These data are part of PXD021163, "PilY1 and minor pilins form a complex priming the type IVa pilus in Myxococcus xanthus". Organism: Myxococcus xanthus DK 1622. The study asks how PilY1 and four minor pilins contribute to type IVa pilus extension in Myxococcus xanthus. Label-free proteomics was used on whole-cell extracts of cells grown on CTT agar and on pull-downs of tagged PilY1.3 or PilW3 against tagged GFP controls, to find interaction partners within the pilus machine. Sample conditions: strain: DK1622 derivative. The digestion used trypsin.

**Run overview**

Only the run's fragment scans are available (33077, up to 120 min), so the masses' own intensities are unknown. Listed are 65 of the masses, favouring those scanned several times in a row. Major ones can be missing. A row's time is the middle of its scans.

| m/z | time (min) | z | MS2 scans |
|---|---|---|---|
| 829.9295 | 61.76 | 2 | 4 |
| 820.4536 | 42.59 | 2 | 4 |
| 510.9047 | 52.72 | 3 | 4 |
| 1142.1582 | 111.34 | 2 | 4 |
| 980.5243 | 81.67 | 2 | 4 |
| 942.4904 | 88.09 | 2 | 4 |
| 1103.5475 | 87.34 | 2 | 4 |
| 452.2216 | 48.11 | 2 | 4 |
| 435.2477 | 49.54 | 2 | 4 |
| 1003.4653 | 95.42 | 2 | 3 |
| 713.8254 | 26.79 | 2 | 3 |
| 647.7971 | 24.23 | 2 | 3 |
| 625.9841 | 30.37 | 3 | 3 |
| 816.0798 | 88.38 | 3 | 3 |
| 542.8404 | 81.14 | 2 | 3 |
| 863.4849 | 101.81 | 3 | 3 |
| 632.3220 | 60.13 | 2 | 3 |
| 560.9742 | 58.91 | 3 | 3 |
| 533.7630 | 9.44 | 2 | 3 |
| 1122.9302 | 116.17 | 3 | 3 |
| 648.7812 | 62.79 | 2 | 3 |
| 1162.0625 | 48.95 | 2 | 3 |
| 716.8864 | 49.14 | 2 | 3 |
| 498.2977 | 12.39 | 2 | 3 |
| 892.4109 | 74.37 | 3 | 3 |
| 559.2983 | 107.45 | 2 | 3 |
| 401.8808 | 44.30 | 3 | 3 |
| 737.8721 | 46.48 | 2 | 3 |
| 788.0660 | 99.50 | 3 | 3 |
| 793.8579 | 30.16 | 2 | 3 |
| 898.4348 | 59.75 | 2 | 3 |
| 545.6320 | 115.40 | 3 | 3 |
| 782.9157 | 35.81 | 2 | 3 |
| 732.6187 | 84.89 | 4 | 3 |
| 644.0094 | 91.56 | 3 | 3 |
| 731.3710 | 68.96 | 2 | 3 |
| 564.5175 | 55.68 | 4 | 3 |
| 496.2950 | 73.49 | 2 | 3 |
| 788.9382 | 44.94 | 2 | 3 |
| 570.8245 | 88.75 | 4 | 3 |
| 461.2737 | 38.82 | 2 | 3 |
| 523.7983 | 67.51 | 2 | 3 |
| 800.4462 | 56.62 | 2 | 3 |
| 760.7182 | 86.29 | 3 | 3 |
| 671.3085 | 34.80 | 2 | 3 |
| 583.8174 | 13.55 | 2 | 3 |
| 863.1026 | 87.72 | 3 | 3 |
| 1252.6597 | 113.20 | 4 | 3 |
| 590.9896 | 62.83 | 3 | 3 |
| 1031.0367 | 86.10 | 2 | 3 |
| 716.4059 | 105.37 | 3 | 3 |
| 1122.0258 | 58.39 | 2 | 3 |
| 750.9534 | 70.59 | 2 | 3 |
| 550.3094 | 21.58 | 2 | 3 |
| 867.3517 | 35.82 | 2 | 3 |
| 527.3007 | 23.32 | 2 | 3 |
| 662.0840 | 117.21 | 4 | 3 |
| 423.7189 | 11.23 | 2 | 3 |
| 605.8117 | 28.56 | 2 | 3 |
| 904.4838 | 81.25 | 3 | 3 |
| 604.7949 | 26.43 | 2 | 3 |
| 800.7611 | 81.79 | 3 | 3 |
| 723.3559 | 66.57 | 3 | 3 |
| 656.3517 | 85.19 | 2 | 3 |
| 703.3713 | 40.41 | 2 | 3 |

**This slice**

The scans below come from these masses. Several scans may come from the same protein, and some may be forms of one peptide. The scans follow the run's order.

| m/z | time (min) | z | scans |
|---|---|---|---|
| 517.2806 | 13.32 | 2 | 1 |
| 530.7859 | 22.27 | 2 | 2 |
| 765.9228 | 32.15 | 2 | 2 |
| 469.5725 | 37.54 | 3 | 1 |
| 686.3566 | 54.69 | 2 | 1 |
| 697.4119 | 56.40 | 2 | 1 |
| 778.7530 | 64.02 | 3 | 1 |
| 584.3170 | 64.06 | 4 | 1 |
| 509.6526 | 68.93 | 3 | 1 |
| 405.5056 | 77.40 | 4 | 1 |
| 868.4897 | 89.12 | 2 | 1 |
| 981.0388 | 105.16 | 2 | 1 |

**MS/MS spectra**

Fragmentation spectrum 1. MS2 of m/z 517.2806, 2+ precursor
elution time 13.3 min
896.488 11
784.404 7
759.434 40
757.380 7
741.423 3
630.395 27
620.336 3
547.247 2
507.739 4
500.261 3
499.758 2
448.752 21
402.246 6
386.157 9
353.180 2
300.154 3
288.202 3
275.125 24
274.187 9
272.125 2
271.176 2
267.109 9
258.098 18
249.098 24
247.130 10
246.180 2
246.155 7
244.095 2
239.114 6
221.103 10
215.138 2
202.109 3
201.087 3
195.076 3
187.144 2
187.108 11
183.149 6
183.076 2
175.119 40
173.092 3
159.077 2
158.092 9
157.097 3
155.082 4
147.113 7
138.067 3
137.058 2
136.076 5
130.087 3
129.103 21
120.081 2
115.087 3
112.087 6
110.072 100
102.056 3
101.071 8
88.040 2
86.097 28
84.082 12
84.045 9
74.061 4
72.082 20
Labelled peaks: y(1) +R at 175.119, y(2) +L at 288.202, y(6) at 630.395, y(7) +E at 759.434, y(8) +H at 896.488, y(8)(2+) at 448.752, b(2) +HH at 275.125, y(1)-NH3 at 158.092, y(2)-NH3 at 271.176, y(7)-H2O at 741.423, b(3)-H2O at 386.157, a(2) at 247.130, int LT-CO at 187.144, int LT at 215.138, int HE-CO at 239.114, int HE-H2O at 249.098, int HE at 267.109, Imm-T at 74.061, Imm-E-H2O at 84.045, Imm-L/I at 86.097, Imm-E at 102.056, Imm-H at 110.072, Imm-R-NH3 at 112.087
Peptide matches: {"HHEGALTLR": 0.99}
Protein: histidine kinase (MXAN_6029, Q1CZK9)

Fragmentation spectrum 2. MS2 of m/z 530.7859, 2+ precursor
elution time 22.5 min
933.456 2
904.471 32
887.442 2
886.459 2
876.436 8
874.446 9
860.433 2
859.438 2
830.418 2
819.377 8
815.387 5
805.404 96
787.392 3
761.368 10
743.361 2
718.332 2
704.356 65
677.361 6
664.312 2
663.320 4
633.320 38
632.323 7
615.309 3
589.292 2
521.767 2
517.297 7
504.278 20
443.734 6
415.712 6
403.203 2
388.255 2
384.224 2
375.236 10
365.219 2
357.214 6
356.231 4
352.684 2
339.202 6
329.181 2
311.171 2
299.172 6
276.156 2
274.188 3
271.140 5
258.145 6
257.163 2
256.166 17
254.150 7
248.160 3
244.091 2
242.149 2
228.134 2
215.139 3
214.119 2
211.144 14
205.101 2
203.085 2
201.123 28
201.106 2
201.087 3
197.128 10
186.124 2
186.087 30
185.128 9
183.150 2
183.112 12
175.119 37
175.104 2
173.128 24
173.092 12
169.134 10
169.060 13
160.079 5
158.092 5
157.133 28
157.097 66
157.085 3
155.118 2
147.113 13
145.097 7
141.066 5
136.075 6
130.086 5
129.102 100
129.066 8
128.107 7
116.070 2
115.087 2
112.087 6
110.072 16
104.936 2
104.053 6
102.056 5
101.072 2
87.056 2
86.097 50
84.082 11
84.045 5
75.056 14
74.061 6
Labelled peaks: y(1) +R at 175.119, y(2) +V at 274.188, y(3) +T at 375.236, y(4) +E at 504.278, y(5) +E at 633.320, y(6) +A at 704.356, y(6)(2+) at 352.684, y(7) +T at 805.404, y(7)(2+) at 403.203, y(8) +V at 904.471, b(2) +GV at 157.097, b(3) +V at 256.166, b(4) +T at 357.214, b(8) at 787.392, b(9) +V at 886.459, y(1)-NH3 at 158.092, y(2)-NH3 at 257.163, y(5)-H2O at 615.309, y(8)-NH3 at 887.442, y(8)-H2O(2+) at 443.734, b(4)-H2O at 339.202, a(2) at 129.102, int TA-CO at 145.097, int TA at 173.092, int VT-CO at 173.128, int VT-H2O at 183.112, int AE at 201.087, int VT at 201.123, Imm-T at 74.061, Imm-E-H2O at 84.045, Imm-E at 102.056, Imm-R-NH3 at 112.087
Peptide matches: {"GVVTAEETVR": 0.99}
Protein: histidine kinase (MXAN_6029, Q1CZK9)

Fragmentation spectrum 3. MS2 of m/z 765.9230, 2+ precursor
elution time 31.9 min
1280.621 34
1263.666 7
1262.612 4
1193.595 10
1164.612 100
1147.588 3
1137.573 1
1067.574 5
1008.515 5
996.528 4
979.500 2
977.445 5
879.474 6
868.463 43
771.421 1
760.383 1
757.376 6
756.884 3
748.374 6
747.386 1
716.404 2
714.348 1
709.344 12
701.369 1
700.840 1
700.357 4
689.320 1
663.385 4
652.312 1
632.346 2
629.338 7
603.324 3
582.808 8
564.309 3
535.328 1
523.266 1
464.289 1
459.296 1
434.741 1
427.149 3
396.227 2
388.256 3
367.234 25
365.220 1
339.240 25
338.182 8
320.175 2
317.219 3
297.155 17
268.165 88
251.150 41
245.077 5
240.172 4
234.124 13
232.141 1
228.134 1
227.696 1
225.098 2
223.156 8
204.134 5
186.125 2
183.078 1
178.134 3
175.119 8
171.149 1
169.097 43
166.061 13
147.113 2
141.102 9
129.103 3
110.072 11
Labelled peaks: y(1) +R at 175.119, y(6) at 629.338, y(8) +AA at 771.421, y(9) +P at 868.463, y(9)(2+) at 434.741, y(10) +Q at 996.528, y(11) +A at 1067.574, y(12) +P at 1164.612, y(12)(2+) at 582.808, y(13) +V at 1263.666, y(13)(2+) at 632.346, b(2) +PA at 169.097, b(3) +V at 268.165, b(4) +V at 367.234, b(5) +P at 464.289, b(6) +A at 535.328, b(7) +Q at 663.385, y(10)-NH3 at 979.500, y(12)-NH3 at 1147.588, a(2) at 141.102, a(3) at 240.172, a(4) at 339.240, int PAQ at 297.155, int VPAQ at 396.227
Peptide matches: {"PAVVPAQPAAPSQAAR": 0.90}
Probably co-isolated: LHSGQEYLSNAVGR [z=2] - y(2) at 232.141, b(2) at 251.150, b(3) at 338.182, b(5) at 523.266, y(6) at 603.324, y(7) at 716.404, y(8) at 879.474, y(9) at 1008.515, y(11) at 1193.595, y(12) at 1280.621

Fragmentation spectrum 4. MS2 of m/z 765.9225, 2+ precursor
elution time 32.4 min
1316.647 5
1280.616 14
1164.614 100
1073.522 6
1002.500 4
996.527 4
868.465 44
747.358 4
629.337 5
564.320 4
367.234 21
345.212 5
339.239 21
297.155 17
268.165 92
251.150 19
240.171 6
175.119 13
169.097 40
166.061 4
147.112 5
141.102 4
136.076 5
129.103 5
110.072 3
Same precursor as scan 3. Shared peaks include scan 3's b(2), b(3), b(4), y(1), y(6), y(9), y(10) and y(12).
Labelled peaks: y(1) +R at 175.119, y(6) at 629.337, y(9) +PAA at 868.465, y(10) +Q at 996.527, y(12) +PA at 1164.614, b(2) +PA at 169.097, b(3) +V at 268.165, b(4) +V at 367.234, a(2) at 141.102, a(3) at 240.171, a(4) at 339.239, int PAQ at 297.155
Peptide matches: {"PAVVPAQPAAPSQAAR": 0.90}

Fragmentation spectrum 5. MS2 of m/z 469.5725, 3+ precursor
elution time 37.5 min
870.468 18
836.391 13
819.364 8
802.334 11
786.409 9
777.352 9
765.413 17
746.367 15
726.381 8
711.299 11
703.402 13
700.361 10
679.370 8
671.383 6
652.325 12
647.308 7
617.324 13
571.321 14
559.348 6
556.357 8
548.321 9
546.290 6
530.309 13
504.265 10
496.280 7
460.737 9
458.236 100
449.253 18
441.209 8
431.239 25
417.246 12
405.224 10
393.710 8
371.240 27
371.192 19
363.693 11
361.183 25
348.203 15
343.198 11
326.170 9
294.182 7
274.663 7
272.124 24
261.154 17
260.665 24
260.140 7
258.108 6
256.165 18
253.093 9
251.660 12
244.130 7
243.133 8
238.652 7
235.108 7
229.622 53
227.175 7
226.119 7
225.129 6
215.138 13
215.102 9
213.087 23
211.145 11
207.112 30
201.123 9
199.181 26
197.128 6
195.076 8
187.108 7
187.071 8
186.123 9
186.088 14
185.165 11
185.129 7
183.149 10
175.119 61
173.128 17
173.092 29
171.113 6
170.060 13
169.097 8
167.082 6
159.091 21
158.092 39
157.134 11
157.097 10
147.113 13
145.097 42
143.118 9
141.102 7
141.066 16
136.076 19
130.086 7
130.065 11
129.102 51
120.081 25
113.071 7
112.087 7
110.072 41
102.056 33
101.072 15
Labelled peaks: y(1) +R at 175.119, y(3) +AD at 361.183, y(4) +P at 458.236, y(4)(2+) at 229.622, y(5) +L at 571.321, y(6) +E at 700.361, y(8) +GL at 870.468, y(9)(2+) +H at 504.265, b(2) +NA at 186.088, b(8) at 836.391, y(4)-NH3 at 441.209, b(8)-NH3 at 819.364, a(2) at 158.092, Imm-E at 102.056, Imm-H at 110.072, Imm-R-NH3 at 112.087
Peptide matches: {"NAVDHGLELPADR": 0.99}
Protein: histidine kinase (MXAN_6029, Q1CZK9)

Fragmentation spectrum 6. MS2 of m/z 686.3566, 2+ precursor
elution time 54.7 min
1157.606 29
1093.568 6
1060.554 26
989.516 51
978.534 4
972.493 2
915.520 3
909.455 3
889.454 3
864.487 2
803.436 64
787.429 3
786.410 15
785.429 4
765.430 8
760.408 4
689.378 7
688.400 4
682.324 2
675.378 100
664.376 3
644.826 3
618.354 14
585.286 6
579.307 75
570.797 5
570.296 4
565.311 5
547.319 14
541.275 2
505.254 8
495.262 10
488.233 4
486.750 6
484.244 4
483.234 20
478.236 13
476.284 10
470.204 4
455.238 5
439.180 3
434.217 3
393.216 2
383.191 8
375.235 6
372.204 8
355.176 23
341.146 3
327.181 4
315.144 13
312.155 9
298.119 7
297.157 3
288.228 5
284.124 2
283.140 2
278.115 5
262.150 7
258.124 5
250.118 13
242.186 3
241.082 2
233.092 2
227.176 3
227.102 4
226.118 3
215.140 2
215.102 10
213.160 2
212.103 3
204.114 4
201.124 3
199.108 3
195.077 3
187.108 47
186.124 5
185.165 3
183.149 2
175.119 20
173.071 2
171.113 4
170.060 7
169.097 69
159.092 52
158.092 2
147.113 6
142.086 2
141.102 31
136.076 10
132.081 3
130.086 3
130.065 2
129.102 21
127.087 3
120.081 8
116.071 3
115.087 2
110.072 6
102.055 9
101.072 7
Labelled peaks: y(1) +R at 175.119, y(2) +S at 262.150, y(3) +L at 375.235, y(4) +T at 476.284, y(5) +A at 547.319, y(6) +A at 618.354, y(7) +G at 675.378, y(8) +Q at 803.436, y(9) +W at 989.516, y(9)(2+) at 495.262, y(10) +A at 1060.554, y(11) +P at 1157.606, y(11)(2+) at 579.307, b(2) +DV at 215.102, b(3) +P at 312.155, b(4) +A at 383.191, y(1)-NH3 at 158.092, y(8)-H2O at 785.429, y(8)-NH3 at 786.410, y(8)-H2O(2+) at 393.216, y(9)-NH3 at 972.493, y(9)-NH3(2+) at 486.750, y(11)-H2O(2+) at 570.296, y(11)-NH3(2+) at 570.797, a(2) at 187.108, int PA-CO at 141.102, int PA at 169.097, int LS at 201.124, int TL at 215.140, int AW at 258.124, int WQ at 315.144, int PAW at 355.176, int PAWQ at 483.234, Imm-Q at 101.072, Imm-W at 159.092
Peptide matches: {"DVPAWQGAATLSR": 0.99}
Protein: histidine kinase (MXAN_6029, Q1CZK9)

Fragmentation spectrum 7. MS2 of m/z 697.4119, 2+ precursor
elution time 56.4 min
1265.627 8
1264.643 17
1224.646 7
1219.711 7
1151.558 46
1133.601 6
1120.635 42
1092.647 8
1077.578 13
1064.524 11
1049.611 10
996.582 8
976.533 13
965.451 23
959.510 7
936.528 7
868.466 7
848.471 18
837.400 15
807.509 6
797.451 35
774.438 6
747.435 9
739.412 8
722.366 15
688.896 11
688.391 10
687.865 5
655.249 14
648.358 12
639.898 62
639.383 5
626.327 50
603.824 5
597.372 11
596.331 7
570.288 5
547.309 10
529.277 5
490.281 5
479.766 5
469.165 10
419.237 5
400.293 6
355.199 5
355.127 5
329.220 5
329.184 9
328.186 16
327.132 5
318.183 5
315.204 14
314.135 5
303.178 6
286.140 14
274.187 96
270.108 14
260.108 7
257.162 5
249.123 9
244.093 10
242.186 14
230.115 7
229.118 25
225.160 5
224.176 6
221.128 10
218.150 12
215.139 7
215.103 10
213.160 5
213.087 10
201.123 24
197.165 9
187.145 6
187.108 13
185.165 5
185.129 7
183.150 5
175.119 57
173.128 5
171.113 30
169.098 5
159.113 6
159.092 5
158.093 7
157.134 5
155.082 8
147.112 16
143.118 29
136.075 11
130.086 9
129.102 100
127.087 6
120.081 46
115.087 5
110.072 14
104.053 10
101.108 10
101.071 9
Labelled peaks: y(1) +R at 175.119, y(2) +V at 274.187, y(7) at 797.451, y(11)(2+) at 639.898, b(2) +DL at 229.118, b(3) +V at 328.186, b(5) +IR at 597.372, b(7) +PL at 807.509, b(10) +PSE at 1120.635, b(11) +V at 1219.711, y(1)-NH3 at 158.093, y(2)-NH3 at 257.162, y(5)-NH3 at 570.288, y(8)-NH3 at 936.528, y(9)-NH3 at 1049.611, a(2) at 201.123, a(10) at 1092.647, prec-NH3(2+) at 688.896, int PSE at 314.135
Peptide matches: {"DLVIRPLPSEVR": 0.99}
Protein: histidine kinase (MXAN_6029, Q1CZK9)

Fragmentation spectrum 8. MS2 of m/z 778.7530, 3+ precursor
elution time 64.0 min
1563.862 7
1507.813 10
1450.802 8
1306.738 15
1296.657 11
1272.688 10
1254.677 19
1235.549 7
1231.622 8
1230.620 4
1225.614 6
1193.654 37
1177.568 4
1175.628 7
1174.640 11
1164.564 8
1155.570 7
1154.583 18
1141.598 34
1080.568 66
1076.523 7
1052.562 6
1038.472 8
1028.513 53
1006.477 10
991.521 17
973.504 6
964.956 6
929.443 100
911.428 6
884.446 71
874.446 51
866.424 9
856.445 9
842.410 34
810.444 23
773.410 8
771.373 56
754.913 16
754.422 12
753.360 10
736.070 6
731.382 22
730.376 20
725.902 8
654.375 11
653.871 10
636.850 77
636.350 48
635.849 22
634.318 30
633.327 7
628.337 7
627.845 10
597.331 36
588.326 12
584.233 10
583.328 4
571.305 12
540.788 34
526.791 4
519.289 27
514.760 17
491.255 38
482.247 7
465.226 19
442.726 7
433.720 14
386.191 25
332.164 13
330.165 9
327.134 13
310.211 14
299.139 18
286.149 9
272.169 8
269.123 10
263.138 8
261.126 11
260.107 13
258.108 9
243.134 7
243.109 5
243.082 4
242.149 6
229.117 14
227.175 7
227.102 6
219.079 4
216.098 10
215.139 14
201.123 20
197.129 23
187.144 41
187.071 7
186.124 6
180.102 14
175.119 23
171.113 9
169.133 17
Labelled peaks: y(1) +R at 175.119, y(5) at 519.289, y(6) +D at 634.318, y(8) +AH at 842.410, y(9) +S at 929.443, y(9)(2+) at 465.226, y(10) +V at 1028.513, y(10)(2+) at 514.760, y(11) +L at 1141.598, y(11)(2+) at 571.305, y(12) +I at 1254.677, y(12)(2+) at 627.845, y(14) +PV at 1450.802, y(14)(2+) at 725.902, b(2) +ER at 286.149, b(8) at 884.446, b(8)(2+) at 442.726, b(9)(2+) +P at 491.255, b(10) +V at 1080.568, b(10)(2+) at 540.788, b(11) +I at 1193.654, b(11)(2+) at 597.331, b(12) +L at 1306.738, b(12)(2+) at 653.871, b(15) +VSA at 1563.862, y(9)-H2O at 911.428, b(2)-NH3 at 269.123, b(7)-H2O at 753.360, b(8)-H2O(2+) at 433.720, b(9)-H2O(2+) at 482.247, b(11)-H2O(2+) at 588.326, int PV-CO at 169.133, int VA at 171.113, int PV at 197.129, int SL at 201.123, int PE at 227.102, int IL at 227.175, int LPV at 310.211, b(12)(2+) M+1 at 654.375
Peptide matches: {"ERPETASLPVILVSAHDSSVAR": 0.99}
Protein: histidine kinase (MXAN_6029, Q1CZK9)

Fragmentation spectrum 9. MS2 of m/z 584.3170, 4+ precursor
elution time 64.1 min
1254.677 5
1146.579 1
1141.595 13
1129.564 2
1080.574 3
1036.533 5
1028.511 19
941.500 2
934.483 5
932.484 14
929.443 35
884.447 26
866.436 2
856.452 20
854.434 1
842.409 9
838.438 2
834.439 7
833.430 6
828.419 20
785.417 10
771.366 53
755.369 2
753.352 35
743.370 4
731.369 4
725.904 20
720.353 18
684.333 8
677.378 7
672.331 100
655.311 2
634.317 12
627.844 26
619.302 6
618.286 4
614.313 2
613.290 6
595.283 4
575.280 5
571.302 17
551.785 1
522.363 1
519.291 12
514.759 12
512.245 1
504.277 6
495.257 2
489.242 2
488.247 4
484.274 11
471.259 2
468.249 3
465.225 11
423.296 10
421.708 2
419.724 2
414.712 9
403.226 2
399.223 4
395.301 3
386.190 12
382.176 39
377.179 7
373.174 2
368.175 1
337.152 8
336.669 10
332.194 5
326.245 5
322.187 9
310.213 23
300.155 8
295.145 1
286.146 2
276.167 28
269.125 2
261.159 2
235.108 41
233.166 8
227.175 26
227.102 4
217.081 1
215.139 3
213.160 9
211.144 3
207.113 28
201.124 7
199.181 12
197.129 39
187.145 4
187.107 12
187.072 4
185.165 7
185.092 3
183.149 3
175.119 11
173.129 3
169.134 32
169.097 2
The same neutral mass as scan 8, in a different charge state and at about the same time. Recurring here: that scan's y(9)(2+), y(10), y(10)(2+), y(11), y(11)(2+), y(12), y(12)(2+) and y(14)(2+).
Labelled peaks: y(1) +R at 175.119, y(5) at 519.291, y(6) +D at 634.317, y(8) +AH at 842.409, y(8)(2+) at 421.708, y(9) +S at 929.443, y(9)(2+) at 465.225, y(10) +V at 1028.511, y(10)(2+) at 514.759, y(11) +L at 1141.595, y(11)(2+) at 571.302, y(12) +I at 1254.677, y(12)(2+) at 627.844, y(13)(2+) +V at 677.378, y(14)(2+) +P at 725.904, y(14)(3+) at 484.274, b(2) +ER at 286.146, b(4) +PE at 512.245, b(5) +T at 613.290, b(6) +A at 684.333, b(7) +S at 771.366, b(7)(2+) at 386.190, b(8) +L at 884.447, b(10) +PV at 1080.574, b(2)-NH3 at 269.125, b(5)-H2O at 595.283, b(7)-H2O at 753.352, b(7)-H2O(2+) at 377.179, b(8)-H2O at 866.436, b(20)-NH3(2+) at 1036.533, a(7) at 743.370, a(8) at 856.452, int LPV at 310.213, int VIL at 326.245, int LPVI at 423.296, int PVILV at 522.363
Peptide matches: {"ERPETASLPVILVSAHDSSVAR": 0.99}
Protein: histidine kinase (MXAN_6029, Q1CZK9)
Probably co-isolated: SFFLPSPDTR [z=2] - b(2) at 235.108, y(2) at 276.167, b(3) at 382.176, y(4) at 488.247, b(4) at 495.257, y(5) at 575.280, y(6) at 672.331, y(7) at 785.417, y(8) at 932.484

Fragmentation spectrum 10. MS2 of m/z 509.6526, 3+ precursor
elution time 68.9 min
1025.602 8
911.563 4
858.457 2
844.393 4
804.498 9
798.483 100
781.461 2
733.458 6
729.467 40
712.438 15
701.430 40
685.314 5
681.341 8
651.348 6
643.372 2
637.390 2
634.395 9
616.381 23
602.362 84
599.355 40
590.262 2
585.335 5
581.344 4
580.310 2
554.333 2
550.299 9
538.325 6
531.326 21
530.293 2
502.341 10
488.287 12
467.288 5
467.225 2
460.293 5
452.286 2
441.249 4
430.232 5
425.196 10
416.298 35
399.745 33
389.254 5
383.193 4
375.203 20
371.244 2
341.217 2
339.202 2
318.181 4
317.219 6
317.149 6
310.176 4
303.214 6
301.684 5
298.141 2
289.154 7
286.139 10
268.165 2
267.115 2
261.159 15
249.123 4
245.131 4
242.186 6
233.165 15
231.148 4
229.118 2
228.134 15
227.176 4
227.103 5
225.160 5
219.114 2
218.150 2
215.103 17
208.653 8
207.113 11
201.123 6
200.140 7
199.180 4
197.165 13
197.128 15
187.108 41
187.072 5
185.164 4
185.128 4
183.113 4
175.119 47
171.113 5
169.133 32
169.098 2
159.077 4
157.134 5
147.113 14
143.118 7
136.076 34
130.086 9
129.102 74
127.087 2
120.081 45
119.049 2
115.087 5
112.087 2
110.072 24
Labelled peaks: y(1) +R at 175.119, y(2) +K at 303.214, y(3) +L at 416.298, y(3)(2+) at 208.653, y(4) +D at 531.326, y(5) +A at 602.362, y(5)(2+) at 301.684, y(6) +V at 701.430, y(7) +P at 798.483, y(7)(2+) at 399.745, y(8) +L at 911.563, y(9) +N at 1025.602, b(2) +KL at 242.186, b(3) +F at 389.254, b(4) +L at 502.341, b(5) +N at 616.381, b(6) +L at 729.467, y(3)-NH3(2+) at 200.140, y(5)-NH3 at 585.335, y(7)-NH3 at 781.461, b(2)-NH3 at 225.160, b(3)-H2O at 371.244, b(5)-NH3 at 599.355, b(6)-NH3 at 712.438, int VA-CO at 143.118, int AD-CO at 159.077, int PV-CO at 169.133, int VA at 171.113, int AD at 187.072, int PV at 197.128, int DL-CO at 201.123, int LN at 228.134, int DL at 229.118, int LF-CO at 233.165, int LF at 261.159, int PVA at 268.165, int VAD at 286.139, int LNL at 341.217, int FLN at 375.203, int PVAD at 383.193, int LFLN at 488.287, Imm-R-NH3 at 112.087, Imm-F at 120.081
Peptide matches: {"KLFLNLPVADLKR": 0.99}
Protein: Glyoxalase family protein (MXAN_6057, Q1CZI1)
Probably co-isolated: HGMVPYYMFVER [z=3] - b(4) at 425.196, y(4) at 550.299, y(5) at 681.341, b(6) at 685.314

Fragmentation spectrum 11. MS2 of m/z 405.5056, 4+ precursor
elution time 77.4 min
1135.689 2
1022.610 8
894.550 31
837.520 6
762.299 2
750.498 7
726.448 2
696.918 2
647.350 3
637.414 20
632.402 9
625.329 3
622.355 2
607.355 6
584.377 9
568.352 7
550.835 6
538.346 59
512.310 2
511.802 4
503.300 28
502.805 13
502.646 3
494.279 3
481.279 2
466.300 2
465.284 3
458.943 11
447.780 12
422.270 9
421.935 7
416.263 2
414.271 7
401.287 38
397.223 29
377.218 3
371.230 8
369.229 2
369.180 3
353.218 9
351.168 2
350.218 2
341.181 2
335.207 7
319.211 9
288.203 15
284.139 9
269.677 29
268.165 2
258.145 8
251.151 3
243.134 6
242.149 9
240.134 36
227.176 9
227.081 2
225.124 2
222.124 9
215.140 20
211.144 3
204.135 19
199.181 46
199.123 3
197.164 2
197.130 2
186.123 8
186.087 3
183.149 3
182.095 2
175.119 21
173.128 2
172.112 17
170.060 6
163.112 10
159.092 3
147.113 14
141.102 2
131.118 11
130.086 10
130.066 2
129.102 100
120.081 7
Labelled peaks: y(1) +R at 175.119, y(2) +L at 288.203, y(3) +L at 401.287, y(4) +H at 538.346, y(4)(2+) at 269.677, y(5) +V at 637.414, y(5)(2+) at 319.211, y(6) +L at 750.498, y(8) +GS at 894.550, y(8)(2+) at 447.780, y(9) +Q at 1022.610, y(10) +L at 1135.689, y(10)(2+) at 568.352, y(11)(2+) +K at 632.402, y(11)(3+) at 421.935, y(12)(2+) +E at 696.918, y(13)(3+) +L at 502.646, b(2) +LL at 227.176, y(9)-H2O(2+) at 502.805, y(9)-NH3(2+) at 503.300, b(4)-H2O at 466.300, a(2) at 199.181, int QG at 186.087, int LE-CO at 215.140, int LE-H2O at 225.124, int EK-H2O at 240.134, int LQ at 242.149, int LE at 243.134, int HL at 251.151, int EK at 258.145, int LVH at 350.218, int LEK-H2O at 353.218, int LEK at 371.230, y(11)(3+) M+1 at 422.270
Peptide matches: {"LLEKLQGSLVHLLR": 0.99}
Protein: histidine kinase (MXAN_6029, Q1CZK9)

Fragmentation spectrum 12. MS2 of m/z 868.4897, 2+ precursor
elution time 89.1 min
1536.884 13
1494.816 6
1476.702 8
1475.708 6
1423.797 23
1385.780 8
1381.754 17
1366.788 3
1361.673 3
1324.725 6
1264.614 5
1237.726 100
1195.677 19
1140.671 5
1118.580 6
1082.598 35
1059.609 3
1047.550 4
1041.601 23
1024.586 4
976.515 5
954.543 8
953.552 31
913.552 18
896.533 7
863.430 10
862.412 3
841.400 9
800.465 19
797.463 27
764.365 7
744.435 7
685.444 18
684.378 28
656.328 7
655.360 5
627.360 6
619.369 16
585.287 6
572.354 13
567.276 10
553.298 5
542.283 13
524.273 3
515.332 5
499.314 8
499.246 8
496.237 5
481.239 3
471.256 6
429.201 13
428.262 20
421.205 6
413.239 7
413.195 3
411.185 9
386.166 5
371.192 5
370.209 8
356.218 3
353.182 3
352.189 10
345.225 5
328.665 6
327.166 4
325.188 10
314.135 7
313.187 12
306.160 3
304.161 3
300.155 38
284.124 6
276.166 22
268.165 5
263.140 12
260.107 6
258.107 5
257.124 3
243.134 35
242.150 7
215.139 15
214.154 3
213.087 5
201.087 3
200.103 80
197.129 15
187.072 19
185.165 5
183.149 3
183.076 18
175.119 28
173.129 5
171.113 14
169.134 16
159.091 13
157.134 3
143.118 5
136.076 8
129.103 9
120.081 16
Labelled peaks: y(1) +R at 175.119, y(3) +GI at 345.225, y(5) +GL at 515.332, y(6) +G at 572.354, y(7) +L at 685.444, y(8) +D at 800.465, y(9) +L at 913.552, y(10) +Q at 1041.601, y(11) +V at 1140.671, y(12) +P at 1237.726, y(12)(2+) at 619.369, y(13) +E at 1366.788, y(14) +G at 1423.797, y(15) +L at 1536.884, b(2) +AQ at 200.103, b(3) +L at 313.187, b(4) +G at 370.209, b(5) +E at 499.246, y(9)-NH3 at 896.533, y(10)-NH3 at 1024.586, b(2)-NH3 at 183.076, b(4)-NH3 at 353.182, b(5)-H2O at 481.239, a(5) at 471.256, int GEP at 284.124, int LGE at 300.155, int PVQ at 325.188, int PVQLD at 553.298
Peptide matches: {"AQLGEPVQLDLGGLGIR": 0.99}
Protein: DUF3616 domain-containing protein (MXAN_3888, Q1D5K5)

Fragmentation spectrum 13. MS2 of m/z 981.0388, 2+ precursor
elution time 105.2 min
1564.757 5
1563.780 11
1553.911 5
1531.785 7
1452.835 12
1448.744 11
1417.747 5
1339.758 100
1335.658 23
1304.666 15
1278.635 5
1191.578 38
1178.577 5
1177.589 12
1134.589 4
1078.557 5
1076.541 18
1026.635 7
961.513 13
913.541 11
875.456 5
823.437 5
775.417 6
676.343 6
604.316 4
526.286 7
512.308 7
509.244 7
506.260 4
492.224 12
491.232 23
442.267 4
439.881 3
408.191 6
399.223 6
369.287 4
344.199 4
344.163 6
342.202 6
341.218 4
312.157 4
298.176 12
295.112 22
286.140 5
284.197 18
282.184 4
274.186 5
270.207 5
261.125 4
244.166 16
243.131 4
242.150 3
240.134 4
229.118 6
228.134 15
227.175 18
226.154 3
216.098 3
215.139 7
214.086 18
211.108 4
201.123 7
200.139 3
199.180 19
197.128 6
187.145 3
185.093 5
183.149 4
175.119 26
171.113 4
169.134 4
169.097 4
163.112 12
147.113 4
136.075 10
Labelled peaks: y(1) +R at 175.119, y(2) +V at 274.186, y(9) at 913.541, y(10) +L at 1026.635, y(13) +PTD at 1339.758, y(14) +L at 1452.835, y(15) +T at 1553.911, b(2) +FM(+15.99) at 295.112, b(3) +L at 408.191, b(4) +T at 509.244, b(3)-CH4SO at 344.199, b(4)-H2O at 491.232, b(5)-H2O at 604.316, int DLG at 286.140
Peptide matches: {"FM(+15.99)LTLPTDLGSSPVLVVR": 0.90}
Protein: histidine kinase (MXAN_6029, Q1CZK9)
Probably co-isolated: TTLLNLIGC(+57.02)VDTATGGVVR [z=2] - y(9) at 875.456, y(12) at 1191.578, y(13) at 1304.666, y(14) at 1417.747, y(15) at 1531.785

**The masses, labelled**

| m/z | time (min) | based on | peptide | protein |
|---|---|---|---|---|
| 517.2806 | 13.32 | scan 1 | HHEGALTLR | histidine kinase (Q1CZK9) |
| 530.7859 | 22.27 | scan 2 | GVVTAEETVR | histidine kinase (Q1CZK9) |
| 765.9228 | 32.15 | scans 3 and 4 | PAVVPAQPAAPSQAAR | - |
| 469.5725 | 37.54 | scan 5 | NAVDHGLELPADR | histidine kinase (Q1CZK9) |
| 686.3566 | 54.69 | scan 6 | DVPAWQGAATLSR | histidine kinase (Q1CZK9) |
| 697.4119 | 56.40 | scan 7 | DLVIRPLPSEVR | histidine kinase (Q1CZK9) |
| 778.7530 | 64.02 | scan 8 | ERPETASLPVILVSAHDSSVAR | histidine kinase (Q1CZK9) |
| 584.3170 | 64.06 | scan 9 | ERPETASLPVILVSAHDSSVAR | histidine kinase (Q1CZK9) |
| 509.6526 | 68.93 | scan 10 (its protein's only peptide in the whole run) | KLFLNLPVADLKR | Glyoxalase family protein (Q1CZI1) (rests on one peptide) |
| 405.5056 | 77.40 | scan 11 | LLEKLQGSLVHLLR | histidine kinase (Q1CZK9) |
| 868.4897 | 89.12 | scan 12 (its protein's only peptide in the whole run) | AQLGEPVQLDLGGLGIR | DUF3616 domain-containing protein (Q1D5K5) (rests on one peptide) |
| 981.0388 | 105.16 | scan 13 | FM(+15.99)LTLPTDLGSSPVLVVR | histidine kinase (Q1CZK9) |

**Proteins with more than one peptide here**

- Scans 1, 2, 5, 6, 7, 8, 9, 11 and 13: 8 peptides of histidine kinase (MXAN_6029, Q1CZK9). These scans cover residues 300-326, 332-340, 372-381, 438-455, 540-564 and 656-677 of its 714 residues.